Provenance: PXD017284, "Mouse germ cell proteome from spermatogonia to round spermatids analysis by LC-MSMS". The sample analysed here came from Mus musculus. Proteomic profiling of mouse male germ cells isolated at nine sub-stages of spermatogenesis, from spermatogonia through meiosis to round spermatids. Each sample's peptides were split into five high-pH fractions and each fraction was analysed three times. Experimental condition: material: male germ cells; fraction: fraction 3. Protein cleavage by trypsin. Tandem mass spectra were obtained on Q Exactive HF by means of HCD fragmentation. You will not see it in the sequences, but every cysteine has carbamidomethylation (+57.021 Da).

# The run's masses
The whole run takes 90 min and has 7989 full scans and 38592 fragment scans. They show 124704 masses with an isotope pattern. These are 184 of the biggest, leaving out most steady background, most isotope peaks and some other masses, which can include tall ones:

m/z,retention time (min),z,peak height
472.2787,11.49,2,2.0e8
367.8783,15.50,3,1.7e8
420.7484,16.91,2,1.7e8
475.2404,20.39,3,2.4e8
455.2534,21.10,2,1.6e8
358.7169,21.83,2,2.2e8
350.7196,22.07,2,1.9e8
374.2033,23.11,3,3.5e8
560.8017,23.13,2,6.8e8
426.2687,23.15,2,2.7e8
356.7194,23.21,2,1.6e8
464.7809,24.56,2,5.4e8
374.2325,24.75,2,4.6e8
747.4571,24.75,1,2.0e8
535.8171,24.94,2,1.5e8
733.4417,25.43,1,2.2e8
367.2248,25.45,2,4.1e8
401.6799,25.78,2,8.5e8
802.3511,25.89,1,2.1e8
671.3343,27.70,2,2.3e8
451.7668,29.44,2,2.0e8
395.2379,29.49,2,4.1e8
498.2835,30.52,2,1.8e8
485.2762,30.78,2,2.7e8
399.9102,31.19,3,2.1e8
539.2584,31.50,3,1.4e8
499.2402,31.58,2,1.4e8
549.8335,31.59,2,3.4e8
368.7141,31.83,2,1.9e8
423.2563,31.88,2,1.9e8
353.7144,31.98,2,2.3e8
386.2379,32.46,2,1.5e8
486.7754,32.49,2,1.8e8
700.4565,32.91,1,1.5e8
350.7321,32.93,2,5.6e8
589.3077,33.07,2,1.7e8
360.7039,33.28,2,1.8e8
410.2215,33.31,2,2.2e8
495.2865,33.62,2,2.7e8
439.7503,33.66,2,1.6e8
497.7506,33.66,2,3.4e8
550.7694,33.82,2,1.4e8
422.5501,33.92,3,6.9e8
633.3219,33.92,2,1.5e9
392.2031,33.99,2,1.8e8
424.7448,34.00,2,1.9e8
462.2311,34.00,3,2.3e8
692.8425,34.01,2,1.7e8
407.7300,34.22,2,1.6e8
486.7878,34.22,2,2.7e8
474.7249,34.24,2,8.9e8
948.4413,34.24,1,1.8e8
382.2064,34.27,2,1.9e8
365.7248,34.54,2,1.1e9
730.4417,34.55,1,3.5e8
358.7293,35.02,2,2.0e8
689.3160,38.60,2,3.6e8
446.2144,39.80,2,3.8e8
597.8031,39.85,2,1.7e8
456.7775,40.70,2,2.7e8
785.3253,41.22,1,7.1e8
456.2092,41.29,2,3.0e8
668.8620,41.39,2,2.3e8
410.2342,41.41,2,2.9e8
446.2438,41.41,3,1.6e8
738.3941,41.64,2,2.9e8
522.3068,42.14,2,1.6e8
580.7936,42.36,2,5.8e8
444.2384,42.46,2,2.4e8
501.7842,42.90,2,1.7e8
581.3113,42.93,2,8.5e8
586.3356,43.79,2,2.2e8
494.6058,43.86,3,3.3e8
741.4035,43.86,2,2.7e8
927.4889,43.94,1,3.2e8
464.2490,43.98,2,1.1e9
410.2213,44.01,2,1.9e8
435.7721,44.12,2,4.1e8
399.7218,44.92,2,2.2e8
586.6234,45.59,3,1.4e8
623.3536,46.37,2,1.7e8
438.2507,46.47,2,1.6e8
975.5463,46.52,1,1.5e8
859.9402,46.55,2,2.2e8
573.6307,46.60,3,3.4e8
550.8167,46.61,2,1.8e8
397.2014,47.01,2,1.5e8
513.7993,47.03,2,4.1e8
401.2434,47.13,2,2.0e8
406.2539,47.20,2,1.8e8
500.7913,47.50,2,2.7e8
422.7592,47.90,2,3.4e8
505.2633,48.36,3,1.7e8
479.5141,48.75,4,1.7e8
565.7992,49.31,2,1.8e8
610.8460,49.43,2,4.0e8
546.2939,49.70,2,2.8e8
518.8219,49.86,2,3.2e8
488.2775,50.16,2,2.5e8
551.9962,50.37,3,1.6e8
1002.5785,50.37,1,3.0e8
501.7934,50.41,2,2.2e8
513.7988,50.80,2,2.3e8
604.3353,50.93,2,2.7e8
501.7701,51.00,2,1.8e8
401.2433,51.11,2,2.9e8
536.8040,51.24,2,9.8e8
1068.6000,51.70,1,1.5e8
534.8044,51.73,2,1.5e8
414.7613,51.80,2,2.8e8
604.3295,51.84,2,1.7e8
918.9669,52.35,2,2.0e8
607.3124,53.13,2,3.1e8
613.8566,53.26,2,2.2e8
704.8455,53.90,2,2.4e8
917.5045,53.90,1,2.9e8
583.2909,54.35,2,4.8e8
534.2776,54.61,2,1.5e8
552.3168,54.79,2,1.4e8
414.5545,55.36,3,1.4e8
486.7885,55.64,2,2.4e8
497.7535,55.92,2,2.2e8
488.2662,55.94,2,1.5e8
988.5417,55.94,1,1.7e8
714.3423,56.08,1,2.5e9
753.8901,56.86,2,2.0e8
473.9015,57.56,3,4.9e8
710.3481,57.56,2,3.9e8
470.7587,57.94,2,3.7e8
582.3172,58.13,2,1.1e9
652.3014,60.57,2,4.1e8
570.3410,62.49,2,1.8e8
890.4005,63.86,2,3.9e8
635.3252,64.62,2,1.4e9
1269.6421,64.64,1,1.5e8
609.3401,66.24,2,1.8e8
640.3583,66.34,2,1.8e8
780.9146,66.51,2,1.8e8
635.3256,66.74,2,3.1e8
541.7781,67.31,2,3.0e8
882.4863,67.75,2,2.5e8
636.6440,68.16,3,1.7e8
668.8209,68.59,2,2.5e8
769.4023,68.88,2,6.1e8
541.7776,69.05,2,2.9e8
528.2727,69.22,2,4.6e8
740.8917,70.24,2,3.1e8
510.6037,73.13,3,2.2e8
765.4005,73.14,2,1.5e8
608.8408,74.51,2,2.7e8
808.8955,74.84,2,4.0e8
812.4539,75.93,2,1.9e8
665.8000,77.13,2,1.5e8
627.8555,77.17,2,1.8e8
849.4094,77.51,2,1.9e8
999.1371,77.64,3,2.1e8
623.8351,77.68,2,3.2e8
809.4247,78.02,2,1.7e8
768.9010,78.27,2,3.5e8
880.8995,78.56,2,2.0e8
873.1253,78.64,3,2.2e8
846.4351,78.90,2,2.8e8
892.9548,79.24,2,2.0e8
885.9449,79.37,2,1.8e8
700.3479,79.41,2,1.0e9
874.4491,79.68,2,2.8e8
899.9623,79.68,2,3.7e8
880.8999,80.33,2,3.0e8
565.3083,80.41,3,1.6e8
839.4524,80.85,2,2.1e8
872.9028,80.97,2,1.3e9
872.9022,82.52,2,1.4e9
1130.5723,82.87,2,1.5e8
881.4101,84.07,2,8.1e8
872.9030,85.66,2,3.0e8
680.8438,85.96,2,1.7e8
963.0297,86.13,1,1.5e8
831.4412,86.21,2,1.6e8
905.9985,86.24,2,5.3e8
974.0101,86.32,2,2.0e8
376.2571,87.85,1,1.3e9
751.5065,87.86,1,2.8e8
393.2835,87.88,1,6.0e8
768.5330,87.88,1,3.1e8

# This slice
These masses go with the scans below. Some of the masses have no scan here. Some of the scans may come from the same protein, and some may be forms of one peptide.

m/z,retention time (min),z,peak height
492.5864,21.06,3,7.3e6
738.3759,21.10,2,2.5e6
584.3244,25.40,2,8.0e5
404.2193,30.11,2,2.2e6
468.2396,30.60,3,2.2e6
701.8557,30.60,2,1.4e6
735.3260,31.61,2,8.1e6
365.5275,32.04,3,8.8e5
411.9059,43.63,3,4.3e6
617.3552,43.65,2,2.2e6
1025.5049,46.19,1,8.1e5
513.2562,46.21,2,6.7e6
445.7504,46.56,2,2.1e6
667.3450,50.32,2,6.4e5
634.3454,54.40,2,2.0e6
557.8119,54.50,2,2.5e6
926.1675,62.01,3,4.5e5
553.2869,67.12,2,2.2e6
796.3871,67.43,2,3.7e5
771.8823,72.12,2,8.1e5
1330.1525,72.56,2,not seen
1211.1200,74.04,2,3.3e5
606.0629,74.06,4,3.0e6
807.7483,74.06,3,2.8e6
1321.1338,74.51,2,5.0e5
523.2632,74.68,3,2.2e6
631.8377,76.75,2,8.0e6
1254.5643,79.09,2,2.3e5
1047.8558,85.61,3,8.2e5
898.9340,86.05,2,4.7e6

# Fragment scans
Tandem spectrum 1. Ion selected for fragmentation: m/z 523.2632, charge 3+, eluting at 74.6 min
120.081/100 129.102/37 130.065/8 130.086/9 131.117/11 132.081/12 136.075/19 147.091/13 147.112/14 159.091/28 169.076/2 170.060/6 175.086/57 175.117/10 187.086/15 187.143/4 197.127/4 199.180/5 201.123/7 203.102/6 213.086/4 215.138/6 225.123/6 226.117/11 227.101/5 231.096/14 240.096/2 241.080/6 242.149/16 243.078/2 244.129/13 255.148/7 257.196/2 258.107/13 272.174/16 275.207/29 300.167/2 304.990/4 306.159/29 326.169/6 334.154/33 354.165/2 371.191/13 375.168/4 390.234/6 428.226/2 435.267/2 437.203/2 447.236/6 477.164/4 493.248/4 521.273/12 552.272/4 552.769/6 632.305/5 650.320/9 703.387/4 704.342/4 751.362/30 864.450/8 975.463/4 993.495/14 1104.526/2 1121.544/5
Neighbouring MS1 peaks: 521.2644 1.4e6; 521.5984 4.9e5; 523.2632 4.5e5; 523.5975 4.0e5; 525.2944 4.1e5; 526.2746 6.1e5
Labelled peaks: 147.112 = y1 +K, 275.207 = y2 +K, 390.234 = y3 +D, 521.273 = y4 +M, 650.320 = y5 +E, 751.362 = y6 +T, 864.450 = y7 +I, 993.495 = y8 +E, 1121.544 = y9 +Q, 334.154 = b2 +FW, 447.236 = b3 +I, 704.342 = b5 +QE, 129.102 = y1-18, 130.086 = y1-17, 257.196 = y2-18, 632.305 = y5-18, 1104.526 = y9-17, 552.272 = y9-18^2, 552.769 = y9-17^2, 306.159 = a2, 187.143 = internal IT-28, 197.127 = internal IT-18, 203.102 = internal TE-28, 213.086 = internal TE-18, 215.138 = internal IT, 231.096 = internal TE, 240.096 = internal QE-18, 242.149 = internal IQ, 244.129 = internal DK, 258.107 = internal QE, 371.191 = internal IQE, 375.168 = internal MDK, 428.226 = internal WIQ, 477.164 = internal TEMD, 120.081 = imm(F), 159.091 = imm(W)
Candidate peptides:
1. FWIQEITEMDKK (confidence 99%)
From: Testis-expressed protein 30 (Tex30, Q3TUU5)

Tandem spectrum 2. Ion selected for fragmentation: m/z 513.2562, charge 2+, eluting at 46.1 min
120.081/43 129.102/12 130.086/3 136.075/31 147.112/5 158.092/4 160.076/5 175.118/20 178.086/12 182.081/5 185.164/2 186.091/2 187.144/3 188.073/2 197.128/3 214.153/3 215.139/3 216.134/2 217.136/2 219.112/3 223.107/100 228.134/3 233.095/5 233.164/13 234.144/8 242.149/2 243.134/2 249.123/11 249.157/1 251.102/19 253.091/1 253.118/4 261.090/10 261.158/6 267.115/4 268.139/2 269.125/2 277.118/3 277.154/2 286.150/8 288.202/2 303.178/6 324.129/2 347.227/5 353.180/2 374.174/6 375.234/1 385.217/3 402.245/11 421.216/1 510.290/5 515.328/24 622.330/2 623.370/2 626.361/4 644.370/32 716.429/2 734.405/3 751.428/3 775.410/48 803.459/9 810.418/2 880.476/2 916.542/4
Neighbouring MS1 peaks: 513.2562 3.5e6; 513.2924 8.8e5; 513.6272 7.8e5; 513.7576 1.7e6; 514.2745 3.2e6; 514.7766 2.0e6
Labelled peaks: 175.118 = y1 +R, 303.178 = y2 +Q, 402.245 = y3 +V, 515.328 = y4 +L, 644.370 = y5 +E, 775.410 = y6 +M, 251.102 = b2 +SY, 158.092 = y1-17, 286.150 = y2-17, 385.217 = y3-17, 626.361 = y5-18, 223.107 = a2, 215.139 = internal EL-28, 228.134 = internal VQ, 233.095 = internal ME-28, 243.134 = internal EL, 261.090 = internal ME, 374.174 = internal MEL, 136.075 = imm(Y)
Candidate peptides:
1. SYMELVQR (confidence 99%)
From: Protein CIP2A (Cip2a, Q8BWY9)

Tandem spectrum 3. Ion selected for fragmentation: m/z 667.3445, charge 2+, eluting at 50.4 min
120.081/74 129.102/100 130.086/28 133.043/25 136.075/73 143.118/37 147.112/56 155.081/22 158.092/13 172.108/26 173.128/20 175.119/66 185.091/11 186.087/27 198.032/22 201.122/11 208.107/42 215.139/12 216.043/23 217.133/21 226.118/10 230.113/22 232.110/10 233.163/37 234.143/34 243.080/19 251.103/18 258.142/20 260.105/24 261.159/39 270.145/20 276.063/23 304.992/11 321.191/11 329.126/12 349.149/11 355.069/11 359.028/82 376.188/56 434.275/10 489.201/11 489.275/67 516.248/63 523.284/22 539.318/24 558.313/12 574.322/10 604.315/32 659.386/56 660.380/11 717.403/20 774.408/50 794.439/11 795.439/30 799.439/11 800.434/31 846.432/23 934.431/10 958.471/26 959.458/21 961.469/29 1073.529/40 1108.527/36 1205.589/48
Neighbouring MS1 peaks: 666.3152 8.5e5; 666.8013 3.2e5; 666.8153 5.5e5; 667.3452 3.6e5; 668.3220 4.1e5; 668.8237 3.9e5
Labelled peaks: 175.119 = y1 +R, 604.315 = y6, 717.403 = y7 +I, 846.432 = y8 +E, 961.469 = y9 +D, 1108.527 = y10 +F, 1205.589 = y11 +P, 158.092 = y1-17, 120.081 = imm(F)
Candidate peptides:
1. KPFDEIGGPAFR (confidence 99%)
From: Mitogen-activated protein kinase kinase kinase 7 (Map3k7, Q62073)

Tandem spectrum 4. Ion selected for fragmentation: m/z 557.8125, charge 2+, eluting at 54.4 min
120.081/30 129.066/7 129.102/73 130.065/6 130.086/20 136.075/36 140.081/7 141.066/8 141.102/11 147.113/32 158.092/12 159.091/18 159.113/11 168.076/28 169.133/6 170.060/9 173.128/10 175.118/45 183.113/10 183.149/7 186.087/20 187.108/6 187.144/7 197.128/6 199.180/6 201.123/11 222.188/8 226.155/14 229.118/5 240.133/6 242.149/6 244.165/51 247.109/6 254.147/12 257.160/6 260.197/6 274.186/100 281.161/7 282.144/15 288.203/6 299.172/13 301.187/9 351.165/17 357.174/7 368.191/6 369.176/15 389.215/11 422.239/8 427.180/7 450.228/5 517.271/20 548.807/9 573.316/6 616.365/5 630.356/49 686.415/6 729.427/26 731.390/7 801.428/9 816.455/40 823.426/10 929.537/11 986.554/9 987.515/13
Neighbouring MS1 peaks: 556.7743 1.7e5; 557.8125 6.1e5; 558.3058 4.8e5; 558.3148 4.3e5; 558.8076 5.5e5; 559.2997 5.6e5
Labelled peaks: 175.118 = y1 +R, 274.186 = y2 +V, 389.215 = y3 +D, 517.271 = y4 +Q, 630.356 = y5 +L, 729.427 = y6 +V, 816.455 = y7 +S, 929.537 = y8 +L, 986.554 = y9 +G, 186.087 = b2 +QG, 299.172 = b3 +L, 257.160 = y2-17, 168.076 = b2-18, 281.161 = b3-18, 282.144 = b3-17, 368.191 = b4-18, 369.176 = b4-17, 823.426 = b8-18, 158.092 = a2, 548.807 = precursor-18^2, 159.113 = internal SV-28, 173.128 = internal LS-28, 183.113 = internal LS-18, 187.108 = internal SV, 201.123 = internal LS, 242.149 = internal LQ, 357.174 = internal LQD
Candidate peptides:
1. QGLSVLQDVR (confidence 99%)
From: Zinc finger protein 518A (Znf518a, B2RRF6)

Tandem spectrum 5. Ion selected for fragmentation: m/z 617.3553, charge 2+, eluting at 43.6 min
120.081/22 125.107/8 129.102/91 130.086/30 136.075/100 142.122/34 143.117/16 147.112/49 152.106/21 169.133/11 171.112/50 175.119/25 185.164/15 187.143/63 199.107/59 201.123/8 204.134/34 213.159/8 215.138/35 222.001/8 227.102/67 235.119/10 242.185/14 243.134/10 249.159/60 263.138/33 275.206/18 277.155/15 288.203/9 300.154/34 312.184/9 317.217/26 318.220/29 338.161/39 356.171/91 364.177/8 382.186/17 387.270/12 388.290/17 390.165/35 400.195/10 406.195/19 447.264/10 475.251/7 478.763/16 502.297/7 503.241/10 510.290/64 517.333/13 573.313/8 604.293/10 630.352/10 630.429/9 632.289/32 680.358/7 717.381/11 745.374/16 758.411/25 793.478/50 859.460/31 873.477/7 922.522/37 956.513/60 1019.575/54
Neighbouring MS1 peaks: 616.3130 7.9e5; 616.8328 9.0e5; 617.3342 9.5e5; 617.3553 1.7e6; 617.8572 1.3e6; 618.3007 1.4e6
Labelled peaks: 147.112 = y1 +K, 275.206 = y2 +K, 388.290 = y3 +L, 517.333 = y4 +E, 793.478 = y6 +YL, 922.522 = y7 +E, 1019.575 = y8 +P, 510.290 = y8^2, 215.138 = b2 +LT, 604.293 = b5 +PEY, 717.381 = b6 +L, 129.102 = y1-18, 130.086 = y1-17, 187.143 = a2, 390.165 = internal PEY, 406.195 = internal EYL, 632.289 = internal PEYLE, 745.374 = internal PEYLEL, 136.075 = imm(Y)
Candidate peptides:
1. LTPEYLELKK (confidence 99%)
From: Erlin-1 (Erlin1, Q91X78)

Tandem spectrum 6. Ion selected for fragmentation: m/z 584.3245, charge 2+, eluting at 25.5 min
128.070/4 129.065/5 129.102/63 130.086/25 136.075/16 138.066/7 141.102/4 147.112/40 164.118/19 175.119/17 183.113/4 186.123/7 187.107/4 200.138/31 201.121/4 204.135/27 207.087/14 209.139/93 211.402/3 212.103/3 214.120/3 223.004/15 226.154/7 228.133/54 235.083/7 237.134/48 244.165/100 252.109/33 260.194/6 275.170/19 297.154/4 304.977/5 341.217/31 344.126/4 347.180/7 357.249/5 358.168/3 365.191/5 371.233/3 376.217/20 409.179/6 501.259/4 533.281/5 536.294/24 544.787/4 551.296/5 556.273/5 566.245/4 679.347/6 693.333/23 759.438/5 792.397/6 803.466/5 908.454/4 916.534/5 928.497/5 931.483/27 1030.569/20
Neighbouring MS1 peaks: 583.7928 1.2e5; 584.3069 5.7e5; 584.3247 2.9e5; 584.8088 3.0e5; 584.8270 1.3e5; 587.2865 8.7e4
Labelled peaks: 147.112 = y1 +K, 260.194 = y2 +I, 803.466 = y7, 916.534 = y8 +L, 1030.569 = y9 +N, 252.109 = b2 +HN, 365.191 = b3 +L, 551.296 = b5 +SV, 679.347 = b6 +Q, 908.454 = b8 +TQ, 129.102 = y1-18, 130.086 = y1-17, 371.233 = y3-17, 235.083 = b2-17, 347.180 = b3-18, 533.281 = b5-18
Candidate peptides:
1. HNLSVQTQIK (confidence 99%)
From: Protein CIP2A (Cip2a, Q8BWY9)

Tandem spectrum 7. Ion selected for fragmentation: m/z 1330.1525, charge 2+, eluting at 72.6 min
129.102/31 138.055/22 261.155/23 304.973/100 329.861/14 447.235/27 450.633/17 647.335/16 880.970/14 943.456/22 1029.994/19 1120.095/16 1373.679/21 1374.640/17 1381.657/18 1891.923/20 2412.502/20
Labelled peaks: 261.155 = y2 +NK, 447.235 = y3 +W, 1373.679 = y12, 943.456 = b9, 129.102 = y1-18
Candidate peptides:
1. KAAGQQDLMINNPLSQDEGSLWNK with an M+2 precursor (confidence 60%)
2. anything else (confidence 40%)
From: TBC1 domain family member 5 (Tbc1d5, Q80XQ2), if the peptide is right

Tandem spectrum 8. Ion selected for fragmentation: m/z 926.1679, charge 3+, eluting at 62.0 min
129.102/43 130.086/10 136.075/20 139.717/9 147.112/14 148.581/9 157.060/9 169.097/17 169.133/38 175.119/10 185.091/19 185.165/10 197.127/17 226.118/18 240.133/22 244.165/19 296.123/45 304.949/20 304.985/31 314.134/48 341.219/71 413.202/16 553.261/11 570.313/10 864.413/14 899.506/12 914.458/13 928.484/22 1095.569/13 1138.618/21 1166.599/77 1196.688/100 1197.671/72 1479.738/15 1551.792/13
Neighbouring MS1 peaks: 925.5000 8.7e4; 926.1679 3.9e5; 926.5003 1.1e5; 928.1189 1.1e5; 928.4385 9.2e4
Labelled peaks: 147.112 = y1 +K, 244.165 = y2 +P, 341.219 = y3 +P, 899.506 = y9, 1196.688 = y12 +PVT, 1095.569 = b10, 1166.599 = b11 +A, 1479.738 = b14 +PSE, 129.102 = y1-18, 130.086 = y1-17, 1138.618 = a11, 240.133 = internal APA, 296.123 = internal PSE-18, 314.134 = internal PSE, 413.202 = internal PSEV, 553.261 = internal PAAPSE
Candidate peptides:
1. LREELQSAPAAPSEVPVTTAVSLSPPK with an M+2 precursor (confidence 90%)
From: 40S small subunit processome assembly factor 1 (Fsaf1, Q8CIL4)

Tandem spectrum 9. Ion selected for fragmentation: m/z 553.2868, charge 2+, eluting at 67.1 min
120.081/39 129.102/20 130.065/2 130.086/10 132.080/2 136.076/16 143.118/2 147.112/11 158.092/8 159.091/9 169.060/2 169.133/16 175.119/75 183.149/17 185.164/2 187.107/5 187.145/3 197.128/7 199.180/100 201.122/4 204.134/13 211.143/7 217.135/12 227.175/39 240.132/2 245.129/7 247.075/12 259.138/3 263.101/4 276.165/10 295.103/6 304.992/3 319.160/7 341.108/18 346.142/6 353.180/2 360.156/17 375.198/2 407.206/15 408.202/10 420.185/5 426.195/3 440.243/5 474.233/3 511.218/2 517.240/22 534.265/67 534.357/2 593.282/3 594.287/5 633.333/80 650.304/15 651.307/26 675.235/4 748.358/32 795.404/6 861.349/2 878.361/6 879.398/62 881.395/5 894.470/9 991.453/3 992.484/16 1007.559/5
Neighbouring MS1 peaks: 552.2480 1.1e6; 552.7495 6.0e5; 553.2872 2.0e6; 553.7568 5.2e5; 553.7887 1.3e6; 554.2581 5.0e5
Labelled peaks: 175.119 = y1 +R, 534.265 = y4 +PFD, 633.333 = y5 +V, 748.358 = y6 +D, 879.398 = y7 +M, 992.484 = y8 +L, 227.175 = b2 +IL, 158.092 = y1-17, 420.185 = y3-17, 517.240 = y4-17, 199.180 = a2, 169.133 = internal VP-28, 197.128 = internal VP, 217.135 = internal LM-28, 245.129 = internal LM, 247.075 = internal MD, 263.101 = internal FD, 346.142 = internal MDV, 360.156 = internal LMD, 120.081 = imm(F)
Candidate peptides:
1. ILMDVPFDR (confidence 99%)
From: Protein zyg-11 homolog A (Zyg11a, A2BFL2)

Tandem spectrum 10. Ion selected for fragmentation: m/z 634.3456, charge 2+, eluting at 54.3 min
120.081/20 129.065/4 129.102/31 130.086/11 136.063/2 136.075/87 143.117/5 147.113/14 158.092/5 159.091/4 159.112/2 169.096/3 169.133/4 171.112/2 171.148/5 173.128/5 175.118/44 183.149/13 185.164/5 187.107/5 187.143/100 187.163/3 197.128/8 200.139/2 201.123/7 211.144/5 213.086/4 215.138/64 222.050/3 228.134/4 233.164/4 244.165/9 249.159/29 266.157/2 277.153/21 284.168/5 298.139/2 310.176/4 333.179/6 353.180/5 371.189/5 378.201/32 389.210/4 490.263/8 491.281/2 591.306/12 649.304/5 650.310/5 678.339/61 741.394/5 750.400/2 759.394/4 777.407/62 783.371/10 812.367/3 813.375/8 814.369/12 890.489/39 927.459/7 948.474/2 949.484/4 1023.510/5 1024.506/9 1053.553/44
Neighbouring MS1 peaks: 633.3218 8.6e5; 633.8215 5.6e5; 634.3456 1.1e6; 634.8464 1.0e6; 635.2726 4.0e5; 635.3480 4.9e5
Labelled peaks: 175.118 = y1 +R, 389.210 = y3 +VD, 490.263 = y4 +T, 591.306 = y5 +T, 678.339 = y6 +S, 777.407 = y7 +V, 890.489 = y8 +L, 1053.553 = y9 +Y, 215.138 = b2 +TL, 378.201 = b3 +Y, 491.281 = b4 +L, 158.092 = y1-17, 759.394 = y7-18, 197.128 = b2-18, 187.143 = a2, 159.112 = internal VS-28, 169.096 = internal VS-18, 173.128 = internal TV-28, 187.107 = internal VS, 201.123 = internal TV, 249.159 = internal LY-28, 277.153 = internal LY, 136.075 = imm(Y)
Candidate peptides:
1. TLYLVSTTVDR (confidence 99%)
From: Maestro heat-like repeat-containing protein family member 1 (Mroh1, E0CZ22)

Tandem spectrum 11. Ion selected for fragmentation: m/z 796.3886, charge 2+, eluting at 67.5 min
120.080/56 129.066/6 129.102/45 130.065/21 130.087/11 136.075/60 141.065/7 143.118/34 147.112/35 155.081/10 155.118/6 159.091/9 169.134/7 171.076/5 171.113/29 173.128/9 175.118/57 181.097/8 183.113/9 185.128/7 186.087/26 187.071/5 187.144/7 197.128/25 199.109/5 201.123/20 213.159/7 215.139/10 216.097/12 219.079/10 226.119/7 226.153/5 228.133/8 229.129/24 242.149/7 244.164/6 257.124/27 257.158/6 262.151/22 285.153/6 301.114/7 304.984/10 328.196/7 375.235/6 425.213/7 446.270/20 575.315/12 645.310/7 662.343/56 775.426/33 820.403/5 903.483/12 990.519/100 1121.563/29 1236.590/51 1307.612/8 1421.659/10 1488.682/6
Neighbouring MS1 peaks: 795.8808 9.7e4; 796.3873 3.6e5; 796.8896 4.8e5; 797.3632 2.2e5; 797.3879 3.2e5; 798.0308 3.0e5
Labelled peaks: 175.118 = y1 +R, 262.151 = y2 +S, 375.235 = y3 +L, 446.270 = y4 +A, 575.315 = y5 +E, 662.343 = y6 +S, 775.426 = y7 +I, 903.483 = y8 +Q, 990.519 = y9 +S, 1121.563 = y10 +M, 1236.590 = y11 +N[Deamidated], 1307.612 = y12 +A, 1421.659 = y14 +GG, 171.113 = b2 +VA, 228.133 = b3 +G, 285.153 = b4 +G, 645.310 = y6-17, 143.118 = a2, 257.158 = a4, 129.066 = internal AG, 173.128 = internal IS-28, 183.113 = internal IS-18, 185.128 = internal AL, 186.087 = internal AGG, 187.071 = internal AN[Deamidated], 201.123 = internal IS, 216.097 = internal SQ, 219.079 = internal MS, 242.149 = internal QI, 257.124 = internal AGGA, 301.114 = internal GGAN[Deamidated]
Candidate peptides:
1. VAGGAN[Deamidated]MSQISEALSR (confidence 99%)
From: Protein zyg-11 homolog A (Zyg11a, A2BFL2)

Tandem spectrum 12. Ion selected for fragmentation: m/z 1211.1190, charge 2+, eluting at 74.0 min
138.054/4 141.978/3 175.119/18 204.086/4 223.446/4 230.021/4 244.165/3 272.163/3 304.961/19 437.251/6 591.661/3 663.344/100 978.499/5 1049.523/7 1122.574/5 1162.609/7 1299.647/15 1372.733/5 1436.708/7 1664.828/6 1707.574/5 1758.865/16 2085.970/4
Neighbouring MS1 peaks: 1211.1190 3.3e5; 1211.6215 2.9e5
Labelled peaks: 175.119 = y1 +R, 437.251 = y3 +VY, 663.344 = y5 +PE, 978.499 = y8 +SLD, 1049.523 = y9 +A, 1162.609 = y10 +L, 1299.647 = y11 +H, 1436.708 = y12 +H, 1664.828 = y14 +DI, 1122.574 = b11, 1372.733 = b13 +HL
Candidate peptides:
1. LLGTSADVDIHHLASLDPEVYR (confidence 90%)
From: Ubiquitin-protein ligase E3C (Ube3c, Q80U95)

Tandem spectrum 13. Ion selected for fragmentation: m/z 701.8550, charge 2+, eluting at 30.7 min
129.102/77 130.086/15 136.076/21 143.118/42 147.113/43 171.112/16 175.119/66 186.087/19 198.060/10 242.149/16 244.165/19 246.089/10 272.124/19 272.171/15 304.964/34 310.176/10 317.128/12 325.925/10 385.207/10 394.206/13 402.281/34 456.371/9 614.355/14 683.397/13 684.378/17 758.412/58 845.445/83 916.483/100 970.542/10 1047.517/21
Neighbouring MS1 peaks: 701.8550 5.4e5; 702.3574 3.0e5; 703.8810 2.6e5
Labelled peaks: 175.119 = y1 +R, 402.281 = y3 +KV, 614.355 = y5 +PD, 758.412 = y7 +GS, 845.445 = y8 +S, 916.483 = y9 +A, 1047.517 = y10 +M, 171.112 = b2 +GL, 242.149 = b3 +A, 143.118 = a2, 186.087 = internal AN, 246.089 = internal NM, 317.128 = internal ANM
Candidate peptides:
1. GLANMASGSPDKVR (confidence 99%)
From: Maestro heat-like repeat-containing protein family member 1 (Mroh1, E0CZ22)

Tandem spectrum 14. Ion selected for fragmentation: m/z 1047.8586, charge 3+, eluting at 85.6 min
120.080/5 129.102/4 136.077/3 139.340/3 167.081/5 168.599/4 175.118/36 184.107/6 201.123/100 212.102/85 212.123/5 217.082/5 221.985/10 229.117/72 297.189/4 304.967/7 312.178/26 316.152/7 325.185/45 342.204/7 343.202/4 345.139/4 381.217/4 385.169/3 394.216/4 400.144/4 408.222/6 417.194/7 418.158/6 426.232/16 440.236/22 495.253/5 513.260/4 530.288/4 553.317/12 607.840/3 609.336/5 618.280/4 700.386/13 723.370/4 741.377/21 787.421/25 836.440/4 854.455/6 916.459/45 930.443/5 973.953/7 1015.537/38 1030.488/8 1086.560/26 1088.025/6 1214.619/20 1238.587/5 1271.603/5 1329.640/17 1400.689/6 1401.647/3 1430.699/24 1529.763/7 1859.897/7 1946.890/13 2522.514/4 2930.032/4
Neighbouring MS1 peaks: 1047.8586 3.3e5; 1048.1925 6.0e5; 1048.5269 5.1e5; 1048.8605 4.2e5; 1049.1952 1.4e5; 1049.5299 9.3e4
Labelled peaks: 175.118 = y1 +R, 312.178 = y2 +H, 440.236 = y3 +Q, 553.317 = y4 +L, 700.386 = y5 +F, 787.421 = y6 +S, 394.216 = y6^2, 916.459 = y7 +E, 1015.537 = y8 +V, 1086.560 = y9 +A, 1214.619 = y10 +Q, 1329.640 = y11 +D, 1430.699 = y12 +T, 1529.763 = y13 +V, 1859.897 = y17, 930.443 = y17^2, 1946.890 = y18 +S, 973.953 = y18^2, 1030.488 = y19^2 +I, 1088.025 = y20^2 +D, 1238.587 = y23^2 +TSL, 1400.689 = y26^2 +PNL, 229.117 = b2 +DI, 342.204 = b3 +L, 854.455 = b8, 836.440 = b8-18, 201.123 = a2, 184.107 = internal PN-28, 212.102 = internal PN, 217.082 = internal TD, 325.185 = internal LPN, 345.139 = internal TDQ, 417.194 = internal TSLD, 426.232 = internal PNLT, 120.080 = imm(F)
Candidate peptides:
1. DILPNLTSLDISGGTDVTDQAVESFLQHR (confidence 99%)
From: Protein zyg-11 homolog A (Zyg11a, A2BFL2)

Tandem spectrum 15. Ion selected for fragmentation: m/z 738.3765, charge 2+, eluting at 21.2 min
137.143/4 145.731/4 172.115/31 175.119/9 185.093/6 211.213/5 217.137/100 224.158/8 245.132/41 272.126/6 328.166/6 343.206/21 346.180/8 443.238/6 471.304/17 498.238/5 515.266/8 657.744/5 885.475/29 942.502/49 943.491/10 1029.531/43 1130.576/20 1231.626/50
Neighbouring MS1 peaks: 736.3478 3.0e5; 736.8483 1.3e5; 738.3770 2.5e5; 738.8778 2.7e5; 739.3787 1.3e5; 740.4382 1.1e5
Labelled peaks: 175.119 = y1 +R, 343.206 = y3 +PA, 471.304 = y4 +K, 885.475 = y8, 443.238 = y8^2, 942.502 = y9 +G, 1029.531 = y10 +S, 515.266 = y10^2, 1130.576 = y11 +T, 1231.626 = y12 +T, 245.132 = b2 +MI, 346.180 = b3 +T, 328.166 = b3-18, 217.137 = a2
Candidate peptides:
1. MITTSGPTSEKPAR (confidence 99%)
From: Mitogen-activated protein kinase kinase kinase 7 (Map3k7, Q62073)

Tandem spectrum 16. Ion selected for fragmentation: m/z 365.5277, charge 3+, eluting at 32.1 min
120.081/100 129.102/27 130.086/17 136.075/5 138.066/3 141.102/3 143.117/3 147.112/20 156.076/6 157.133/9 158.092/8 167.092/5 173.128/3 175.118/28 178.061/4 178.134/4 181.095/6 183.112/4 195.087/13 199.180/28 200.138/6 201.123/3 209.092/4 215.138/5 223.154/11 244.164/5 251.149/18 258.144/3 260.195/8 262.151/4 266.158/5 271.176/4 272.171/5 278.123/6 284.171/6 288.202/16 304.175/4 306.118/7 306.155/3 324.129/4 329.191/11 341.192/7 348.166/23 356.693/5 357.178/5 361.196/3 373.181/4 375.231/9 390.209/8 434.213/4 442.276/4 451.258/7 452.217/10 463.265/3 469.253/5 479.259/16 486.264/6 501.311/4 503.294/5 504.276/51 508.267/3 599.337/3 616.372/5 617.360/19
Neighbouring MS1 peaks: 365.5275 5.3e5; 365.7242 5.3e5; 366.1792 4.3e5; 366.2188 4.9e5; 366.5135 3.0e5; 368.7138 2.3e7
Labelled peaks: 147.112 = y1 +K, 284.171 = y2 +H, 341.192 = y3 +G, 469.253 = y4 +Q, 251.149 = b2 +HL, 479.259 = b4 +DL, 129.102 = y1-18, 130.086 = y1-17, 266.158 = y2-18, 356.693 = y6-17^2, 348.166 = b3-18, 223.154 = a2, 120.081 = imm(F)
Candidate peptides:
1. HLDLFQGHK (confidence 99%)
From: Zinc finger protein 711 (Znf711, A2ANX9)

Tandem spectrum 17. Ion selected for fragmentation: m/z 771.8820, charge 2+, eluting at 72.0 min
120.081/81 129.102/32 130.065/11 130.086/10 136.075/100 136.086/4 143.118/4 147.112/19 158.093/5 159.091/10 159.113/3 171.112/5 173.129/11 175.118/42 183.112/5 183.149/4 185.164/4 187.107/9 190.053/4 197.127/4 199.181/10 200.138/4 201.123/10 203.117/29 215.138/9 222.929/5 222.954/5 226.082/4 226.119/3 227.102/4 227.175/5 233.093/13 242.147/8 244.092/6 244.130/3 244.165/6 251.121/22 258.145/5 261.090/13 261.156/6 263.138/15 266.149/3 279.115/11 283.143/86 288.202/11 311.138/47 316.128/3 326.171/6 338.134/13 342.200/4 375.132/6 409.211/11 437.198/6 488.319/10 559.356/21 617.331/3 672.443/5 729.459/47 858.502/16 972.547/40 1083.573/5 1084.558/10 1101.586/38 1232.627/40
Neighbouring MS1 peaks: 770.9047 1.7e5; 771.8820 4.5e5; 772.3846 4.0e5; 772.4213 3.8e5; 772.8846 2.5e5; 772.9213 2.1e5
Labelled peaks: 175.118 = y1 +R, 288.202 = y2 +I, 488.319 = y4 +TV, 559.356 = y5 +A, 672.443 = y6 +L, 729.459 = y7 +G, 858.502 = y8 +E, 972.547 = y9 +N, 1101.586 = y10 +E, 1232.627 = y11 +M, 311.138 = b2 +YF, 158.093 = y1-17, 1083.573 = y10-18, 1084.558 = y10-17, 283.143 = a2, 143.118 = internal GL-28, 171.112 = internal GL, 173.129 = internal TV-28, 183.112 = internal TV-18, 201.123 = internal TV, 226.082 = internal EN-18, 233.093 = internal ME-28, 244.092 = internal EN, 251.121 = internal FM-28, 261.090 = internal ME, 279.115 = internal FM, 375.132 = internal MEN, 120.081 = imm(F), 136.075 = imm(Y)
Candidate peptides:
1. YFMENEGLATVIR (confidence 99%)
From: Protein zyg-11 homolog A (Zyg11a, A2BFL2)

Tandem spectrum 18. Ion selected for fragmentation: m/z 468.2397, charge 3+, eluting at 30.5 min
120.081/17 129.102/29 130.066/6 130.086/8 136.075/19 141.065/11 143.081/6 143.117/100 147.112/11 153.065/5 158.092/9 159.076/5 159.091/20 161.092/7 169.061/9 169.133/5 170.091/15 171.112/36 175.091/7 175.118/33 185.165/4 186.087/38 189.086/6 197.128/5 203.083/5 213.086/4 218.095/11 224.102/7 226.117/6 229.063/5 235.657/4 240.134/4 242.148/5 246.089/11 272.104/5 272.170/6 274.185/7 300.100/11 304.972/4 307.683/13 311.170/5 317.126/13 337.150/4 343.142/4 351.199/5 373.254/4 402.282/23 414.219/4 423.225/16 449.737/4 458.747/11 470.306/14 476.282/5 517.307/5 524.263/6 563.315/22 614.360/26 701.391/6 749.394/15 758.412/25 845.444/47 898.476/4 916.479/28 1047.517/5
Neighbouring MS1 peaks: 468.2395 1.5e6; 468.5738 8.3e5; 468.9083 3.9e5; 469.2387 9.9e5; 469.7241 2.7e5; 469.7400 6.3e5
Same neutral mass as scan 13, in a different charge state and at about the same time. The peaks in common include scan 13's b3, y1, y3, y5, y7, y8, y9 and y10.
Labelled peaks: 175.118 = y1 +R, 274.185 = y2 +V, 402.282 = y3 +K, 517.307 = y4 +D, 614.360 = y5 +P, 307.683 = y5^2, 701.391 = y6 +S, 351.199 = y6^2, 758.412 = y7 +G, 845.444 = y8 +S, 423.225 = y8^2, 916.479 = y9 +A, 458.747 = y9^2, 1047.517 = y10 +M, 524.263 = y10^2, 171.112 = b2 +GL, 242.148 = b3 +A, 158.092 = y1-17, 414.219 = y8-18^2, 898.476 = y9-18, 449.737 = y9-18^2, 143.117 = a2, 141.065 = internal AS-18, 159.076 = internal AS, 175.091 = internal MA-28, 186.087 = internal AN, 203.083 = internal MA, 213.086 = internal PD, 218.095 = internal NM-28, 246.089 = internal NM, 317.126 = internal ANM
Candidate peptides:
1. GLANMASGSPDKVR (confidence 99%)
From: Maestro heat-like repeat-containing protein family member 1 (Mroh1, E0CZ22)

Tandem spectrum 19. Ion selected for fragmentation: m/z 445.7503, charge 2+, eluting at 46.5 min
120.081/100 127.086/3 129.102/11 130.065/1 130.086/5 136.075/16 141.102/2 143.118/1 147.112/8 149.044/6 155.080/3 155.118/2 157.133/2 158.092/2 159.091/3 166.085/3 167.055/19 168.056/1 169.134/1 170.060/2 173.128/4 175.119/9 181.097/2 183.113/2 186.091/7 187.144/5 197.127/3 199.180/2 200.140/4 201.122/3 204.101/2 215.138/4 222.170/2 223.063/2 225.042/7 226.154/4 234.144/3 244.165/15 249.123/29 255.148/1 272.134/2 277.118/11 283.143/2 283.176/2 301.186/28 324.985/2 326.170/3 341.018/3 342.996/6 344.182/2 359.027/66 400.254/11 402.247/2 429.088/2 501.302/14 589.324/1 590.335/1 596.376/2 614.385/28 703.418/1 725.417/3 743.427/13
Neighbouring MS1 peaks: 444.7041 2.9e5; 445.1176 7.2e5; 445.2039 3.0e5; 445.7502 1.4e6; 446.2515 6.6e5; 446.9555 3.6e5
Labelled peaks: 147.112 = y1 +K, 244.165 = y2 +P, 301.186 = y3 +G, 400.254 = y4 +V, 501.302 = y5 +T, 614.385 = y6 +I, 743.427 = y7 +E, 277.118 = b2 +FE, 129.102 = y1-18, 130.086 = y1-17, 226.154 = y2-18, 283.176 = y3-18, 596.376 = y6-18, 725.417 = y7-18, 249.123 = a2, 127.086 = internal GP-28, 155.080 = internal GP, 173.128 = internal TV-28, 183.113 = internal TV-18, 187.144 = internal IT-28, 197.127 = internal IT-18, 201.122 = internal TV, 215.138 = internal IT, 326.170 = internal EIT-18, 344.182 = internal EIT, 120.081 = imm(F)
Candidate peptides:
1. FEITVGPK (confidence 99%)
From: AP-3 complex subunit mu-2 (Ap3m2, Q8R2R9)

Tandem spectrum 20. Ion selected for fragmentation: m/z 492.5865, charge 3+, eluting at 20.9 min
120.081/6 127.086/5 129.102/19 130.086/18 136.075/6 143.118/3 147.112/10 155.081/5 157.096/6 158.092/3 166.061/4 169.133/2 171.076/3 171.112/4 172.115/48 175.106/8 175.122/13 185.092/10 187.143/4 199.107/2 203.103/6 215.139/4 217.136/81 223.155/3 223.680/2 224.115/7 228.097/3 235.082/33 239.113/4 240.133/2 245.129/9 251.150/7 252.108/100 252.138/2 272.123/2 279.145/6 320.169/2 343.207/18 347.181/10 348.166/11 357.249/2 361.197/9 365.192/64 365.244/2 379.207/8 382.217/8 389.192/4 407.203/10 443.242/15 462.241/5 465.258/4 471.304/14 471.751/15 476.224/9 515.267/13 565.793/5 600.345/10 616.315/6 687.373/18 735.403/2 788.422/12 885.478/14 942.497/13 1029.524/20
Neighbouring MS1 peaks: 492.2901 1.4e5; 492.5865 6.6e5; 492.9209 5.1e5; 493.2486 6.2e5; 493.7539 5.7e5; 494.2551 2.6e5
Same neutral mass as scan 15, in a different charge state and at about the same time. The peaks in common include that scan's y1, y3, y4, y8, y8^2, y9, y10 and y10^2.
Labelled peaks: 175.122 = y1 +R, 343.207 = y3 +PA, 471.304 = y4 +K, 600.345 = y5 +E, 687.373 = y6 +S, 788.422 = y7 +T, 885.478 = y8 +P, 443.242 = y8^2, 942.497 = y9 +G, 471.751 = y9^2, 1029.524 = y10 +S, 515.267 = y10^2, 565.793 = y11^2 +T, 616.315 = y12^2 +T, 245.129 = b2 +MI, 158.092 = y1-17, 217.136 = a2
Candidate peptides:
1. MITTSGPTSEKPAR (confidence 99%)
From: Mitogen-activated protein kinase kinase kinase 7 (Map3k7, Q62073)

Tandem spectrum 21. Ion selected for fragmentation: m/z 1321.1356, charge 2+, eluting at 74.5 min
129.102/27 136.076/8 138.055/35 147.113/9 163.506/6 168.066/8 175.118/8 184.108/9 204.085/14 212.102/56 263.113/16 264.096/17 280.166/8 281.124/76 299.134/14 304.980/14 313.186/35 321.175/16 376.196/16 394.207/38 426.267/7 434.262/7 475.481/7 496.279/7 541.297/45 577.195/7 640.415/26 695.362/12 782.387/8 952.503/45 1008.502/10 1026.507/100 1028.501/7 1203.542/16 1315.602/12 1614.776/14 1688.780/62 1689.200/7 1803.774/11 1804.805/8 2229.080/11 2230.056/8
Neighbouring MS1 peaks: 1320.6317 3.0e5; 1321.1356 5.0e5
Labelled peaks: 147.113 = y1 +K, 321.175 = y3 +SS, 434.262 = y4 +I, 695.362 = y7 +SSS, 782.387 = y8 +S, 1026.507 = y10 +PF, 1315.602 = y13 +SSD, 1688.780 = y16 +PFE, 1803.774 = y17 +D, 2229.080 = y21, 212.102 = b2 +NP, 299.134 = b3 +S, 952.503 = b9, 1614.776 = b15, 129.102 = y1-18, 1008.502 = y10-18, 281.124 = b3-18, 394.207 = b4-18, 184.108 = a2, 313.186 = internal PSK, 426.267 = internal LPSK, 541.297 = internal PSKLD
Candidate peptides:
1. NPSLPSKLDPFESSDPFSSSSISSK with an M+1 precursor (confidence 99%)
From: Epidermal growth factor receptor substrate 15-like 1 (Eps15l1, Q60902)

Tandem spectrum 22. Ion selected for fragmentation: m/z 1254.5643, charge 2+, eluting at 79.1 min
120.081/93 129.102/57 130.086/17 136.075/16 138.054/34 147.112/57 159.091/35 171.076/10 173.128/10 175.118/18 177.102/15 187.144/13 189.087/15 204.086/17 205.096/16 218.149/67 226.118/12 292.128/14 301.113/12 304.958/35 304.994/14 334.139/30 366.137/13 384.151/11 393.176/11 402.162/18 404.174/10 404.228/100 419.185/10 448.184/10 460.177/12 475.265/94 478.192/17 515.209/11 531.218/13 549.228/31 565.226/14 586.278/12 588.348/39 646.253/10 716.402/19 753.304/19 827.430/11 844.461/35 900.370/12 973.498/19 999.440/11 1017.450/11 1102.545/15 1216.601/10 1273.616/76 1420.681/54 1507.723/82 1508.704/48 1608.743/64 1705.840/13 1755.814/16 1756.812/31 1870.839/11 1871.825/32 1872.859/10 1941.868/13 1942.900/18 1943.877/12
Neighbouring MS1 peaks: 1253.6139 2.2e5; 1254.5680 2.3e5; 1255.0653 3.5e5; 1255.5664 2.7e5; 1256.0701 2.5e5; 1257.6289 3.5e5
Labelled peaks: 147.112 = y1 +K, 218.149 = y2 +A, 404.228 = y3 +W, 475.265 = y4 +A, 588.348 = y5 +L, 716.402 = y6 +Q, 844.461 = y7 +Q, 973.498 = y8 +E, 1102.545 = y9 +E, 1216.601 = y10 +N, 1273.616 = y11 +G, 1420.681 = y12 +F, 1507.723 = y13 +S, 1608.743 = y14 +T, 1755.814 = y15 +F, 1870.839 = y16 +D, 1941.868 = y17 +A, 189.087 = b2 +TS, 753.304 = b8, 900.370 = b9 +F, 129.102 = y1-18, 130.086 = y1-17, 827.430 = y7-17, 171.076 = b2-18, 402.162 = b5-18, 549.228 = b6-18, 177.102 = internal GF-28, 205.096 = internal GF, 292.128 = internal SGF, 301.113 = internal GNE, 334.139 = internal FAD, 393.176 = internal TSFG, 448.184 = internal FGNE, 515.209 = internal EEQQ, 120.081 = imm(F), 159.091 = imm(W), 1756.812 = y15 13C
Candidate peptides:
1. TSSSGFADFTSFGNEEQQLAWAK (confidence 99%)
From: Epidermal growth factor receptor substrate 15-like 1 (Eps15l1, Q60902)

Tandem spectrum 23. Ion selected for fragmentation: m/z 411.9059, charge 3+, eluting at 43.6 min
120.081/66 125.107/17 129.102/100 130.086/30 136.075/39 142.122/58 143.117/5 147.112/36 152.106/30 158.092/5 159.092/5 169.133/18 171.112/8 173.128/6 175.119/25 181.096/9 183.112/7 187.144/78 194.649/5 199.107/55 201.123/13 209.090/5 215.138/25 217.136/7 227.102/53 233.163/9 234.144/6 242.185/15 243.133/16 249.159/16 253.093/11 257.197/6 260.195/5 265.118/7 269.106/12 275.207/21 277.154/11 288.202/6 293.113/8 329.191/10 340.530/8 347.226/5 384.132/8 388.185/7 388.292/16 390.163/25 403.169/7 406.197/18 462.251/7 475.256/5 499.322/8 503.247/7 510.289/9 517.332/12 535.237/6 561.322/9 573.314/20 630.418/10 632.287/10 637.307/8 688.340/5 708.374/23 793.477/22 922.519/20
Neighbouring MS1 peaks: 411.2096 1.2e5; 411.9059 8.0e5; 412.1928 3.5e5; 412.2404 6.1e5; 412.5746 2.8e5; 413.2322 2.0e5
The same neutral mass as scan 5, in a different charge state and at about the same time. Recurring here: scan 5's b2, y1, y2, y3, y4, y6, y7 and y8^2.
Labelled peaks: 147.112 = y1 +K, 275.207 = y2 +K, 388.292 = y3 +L, 194.649 = y3^2, 517.332 = y4 +E, 630.418 = y5 +L, 793.477 = y6 +Y, 922.519 = y7 +E, 510.289 = y8^2 +P, 340.530 = y8^3, 215.138 = b2 +LT, 129.102 = y1-18, 130.086 = y1-17, 257.197 = y2-18, 499.322 = y4-18, 187.144 = a2, 388.185 = internal EYL-18, 390.163 = internal PEY, 406.197 = internal EYL, 503.247 = internal PEYL, 535.237 = internal EYLE, 632.287 = internal PEYLE, 136.075 = imm(Y)
Candidate peptides:
1. LTPEYLELKK (confidence 99%)
From: Erlin-1 (Erlin1, Q91X78)

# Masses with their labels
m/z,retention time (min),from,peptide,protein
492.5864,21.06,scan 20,MITTSGPTSEKPAR,Map3k7
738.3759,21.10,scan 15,MITTSGPTSEKPAR,Map3k7
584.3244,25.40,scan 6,HNLSVQTQIK,Cip2a
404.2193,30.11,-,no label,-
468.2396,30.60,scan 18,GLANMASGSPDKVR,Mroh1
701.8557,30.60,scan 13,GLANMASGSPDKVR,Mroh1
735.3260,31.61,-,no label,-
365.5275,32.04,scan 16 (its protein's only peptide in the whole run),HLDLFQGHK,Znf711 (rests on one peptide)
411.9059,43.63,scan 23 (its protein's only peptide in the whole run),LTPEYLELKK,Erlin1 (rests on one peptide)
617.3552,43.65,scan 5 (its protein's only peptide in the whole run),LTPEYLELKK,Erlin1 (rests on one peptide)
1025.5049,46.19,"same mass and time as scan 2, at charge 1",SYMELVQR,Cip2a
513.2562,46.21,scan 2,SYMELVQR,Cip2a
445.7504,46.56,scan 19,FEITVGPK,Ap3m2
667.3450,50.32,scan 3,KPFDEIGGPAFR,Map3k7
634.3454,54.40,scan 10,TLYLVSTTVDR,Mroh1
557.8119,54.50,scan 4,QGLSVLQDVR,Znf518a
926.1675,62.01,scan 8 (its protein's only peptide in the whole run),LREELQSAPAAPSEVPVTTAVSLSPPK with an M+2 precursor,Fsaf1 (rests on one peptide)
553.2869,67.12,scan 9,ILMDVPFDR,Zyg11a
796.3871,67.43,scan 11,VAGGAN[Deamidated]MSQISEALSR,Zyg11a
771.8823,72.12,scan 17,YFMENEGLATVIR,Zyg11a
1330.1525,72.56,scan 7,KAAGQQDLMINNPLSQDEGSLWNK with an M+2 precursor (uncertain),"Tbc1d5, if the peptide is right"
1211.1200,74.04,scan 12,LLGTSADVDIHHLASLDPEVYR,Ube3c
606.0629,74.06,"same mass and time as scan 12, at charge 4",LLGTSADVDIHHLASLDPEVYR,Ube3c
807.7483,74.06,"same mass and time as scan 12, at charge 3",LLGTSADVDIHHLASLDPEVYR,Ube3c
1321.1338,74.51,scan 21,NPSLPSKLDPFESSDPFSSSSISSK with an M+1 precursor,Eps15l1
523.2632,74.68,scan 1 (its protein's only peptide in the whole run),FWIQEITEMDKK,Tex30 (rests on one peptide)
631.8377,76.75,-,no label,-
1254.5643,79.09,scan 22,TSSSGFADFTSFGNEEQQLAWAK,Eps15l1
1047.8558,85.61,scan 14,DILPNLTSLDISGGTDVTDQAVESFLQHR,Zyg11a
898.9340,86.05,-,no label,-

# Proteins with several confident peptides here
- Scans 2 and 6: 2 peptides of Protein CIP2A (Cip2a, Q8BWY9). These scans cover residues 174-183 and 732-739 of its 907 residues.
- Scans 3, 15 and 20: 2 peptides of Mitogen-activated protein kinase kinase kinase 7 (Map3k7, Q62073). These scans cover residues 227-238 and 437-450 of its 579 residues.
- Scans 9, 11, 14 and 17: 4 peptides of Protein zyg-11 homolog A (Zyg11a, A2BFL2). These scans cover residues 201-229, 256-271, 375-383 and 473-485 of its 627 residues.
- Scans 10, 13 and 18: 2 peptides of Maestro heat-like repeat-containing protein family member 1 (Mroh1, E0CZ22). These scans cover residues 468-478 and 1385-1398 of its 1640 residues.
- Scans 21 and 22: 2 peptides of Epidermal growth factor receptor substrate 15-like 1 (Eps15l1, Q60902). These scans cover residues 693-717 and 850-872 of its 907 residues.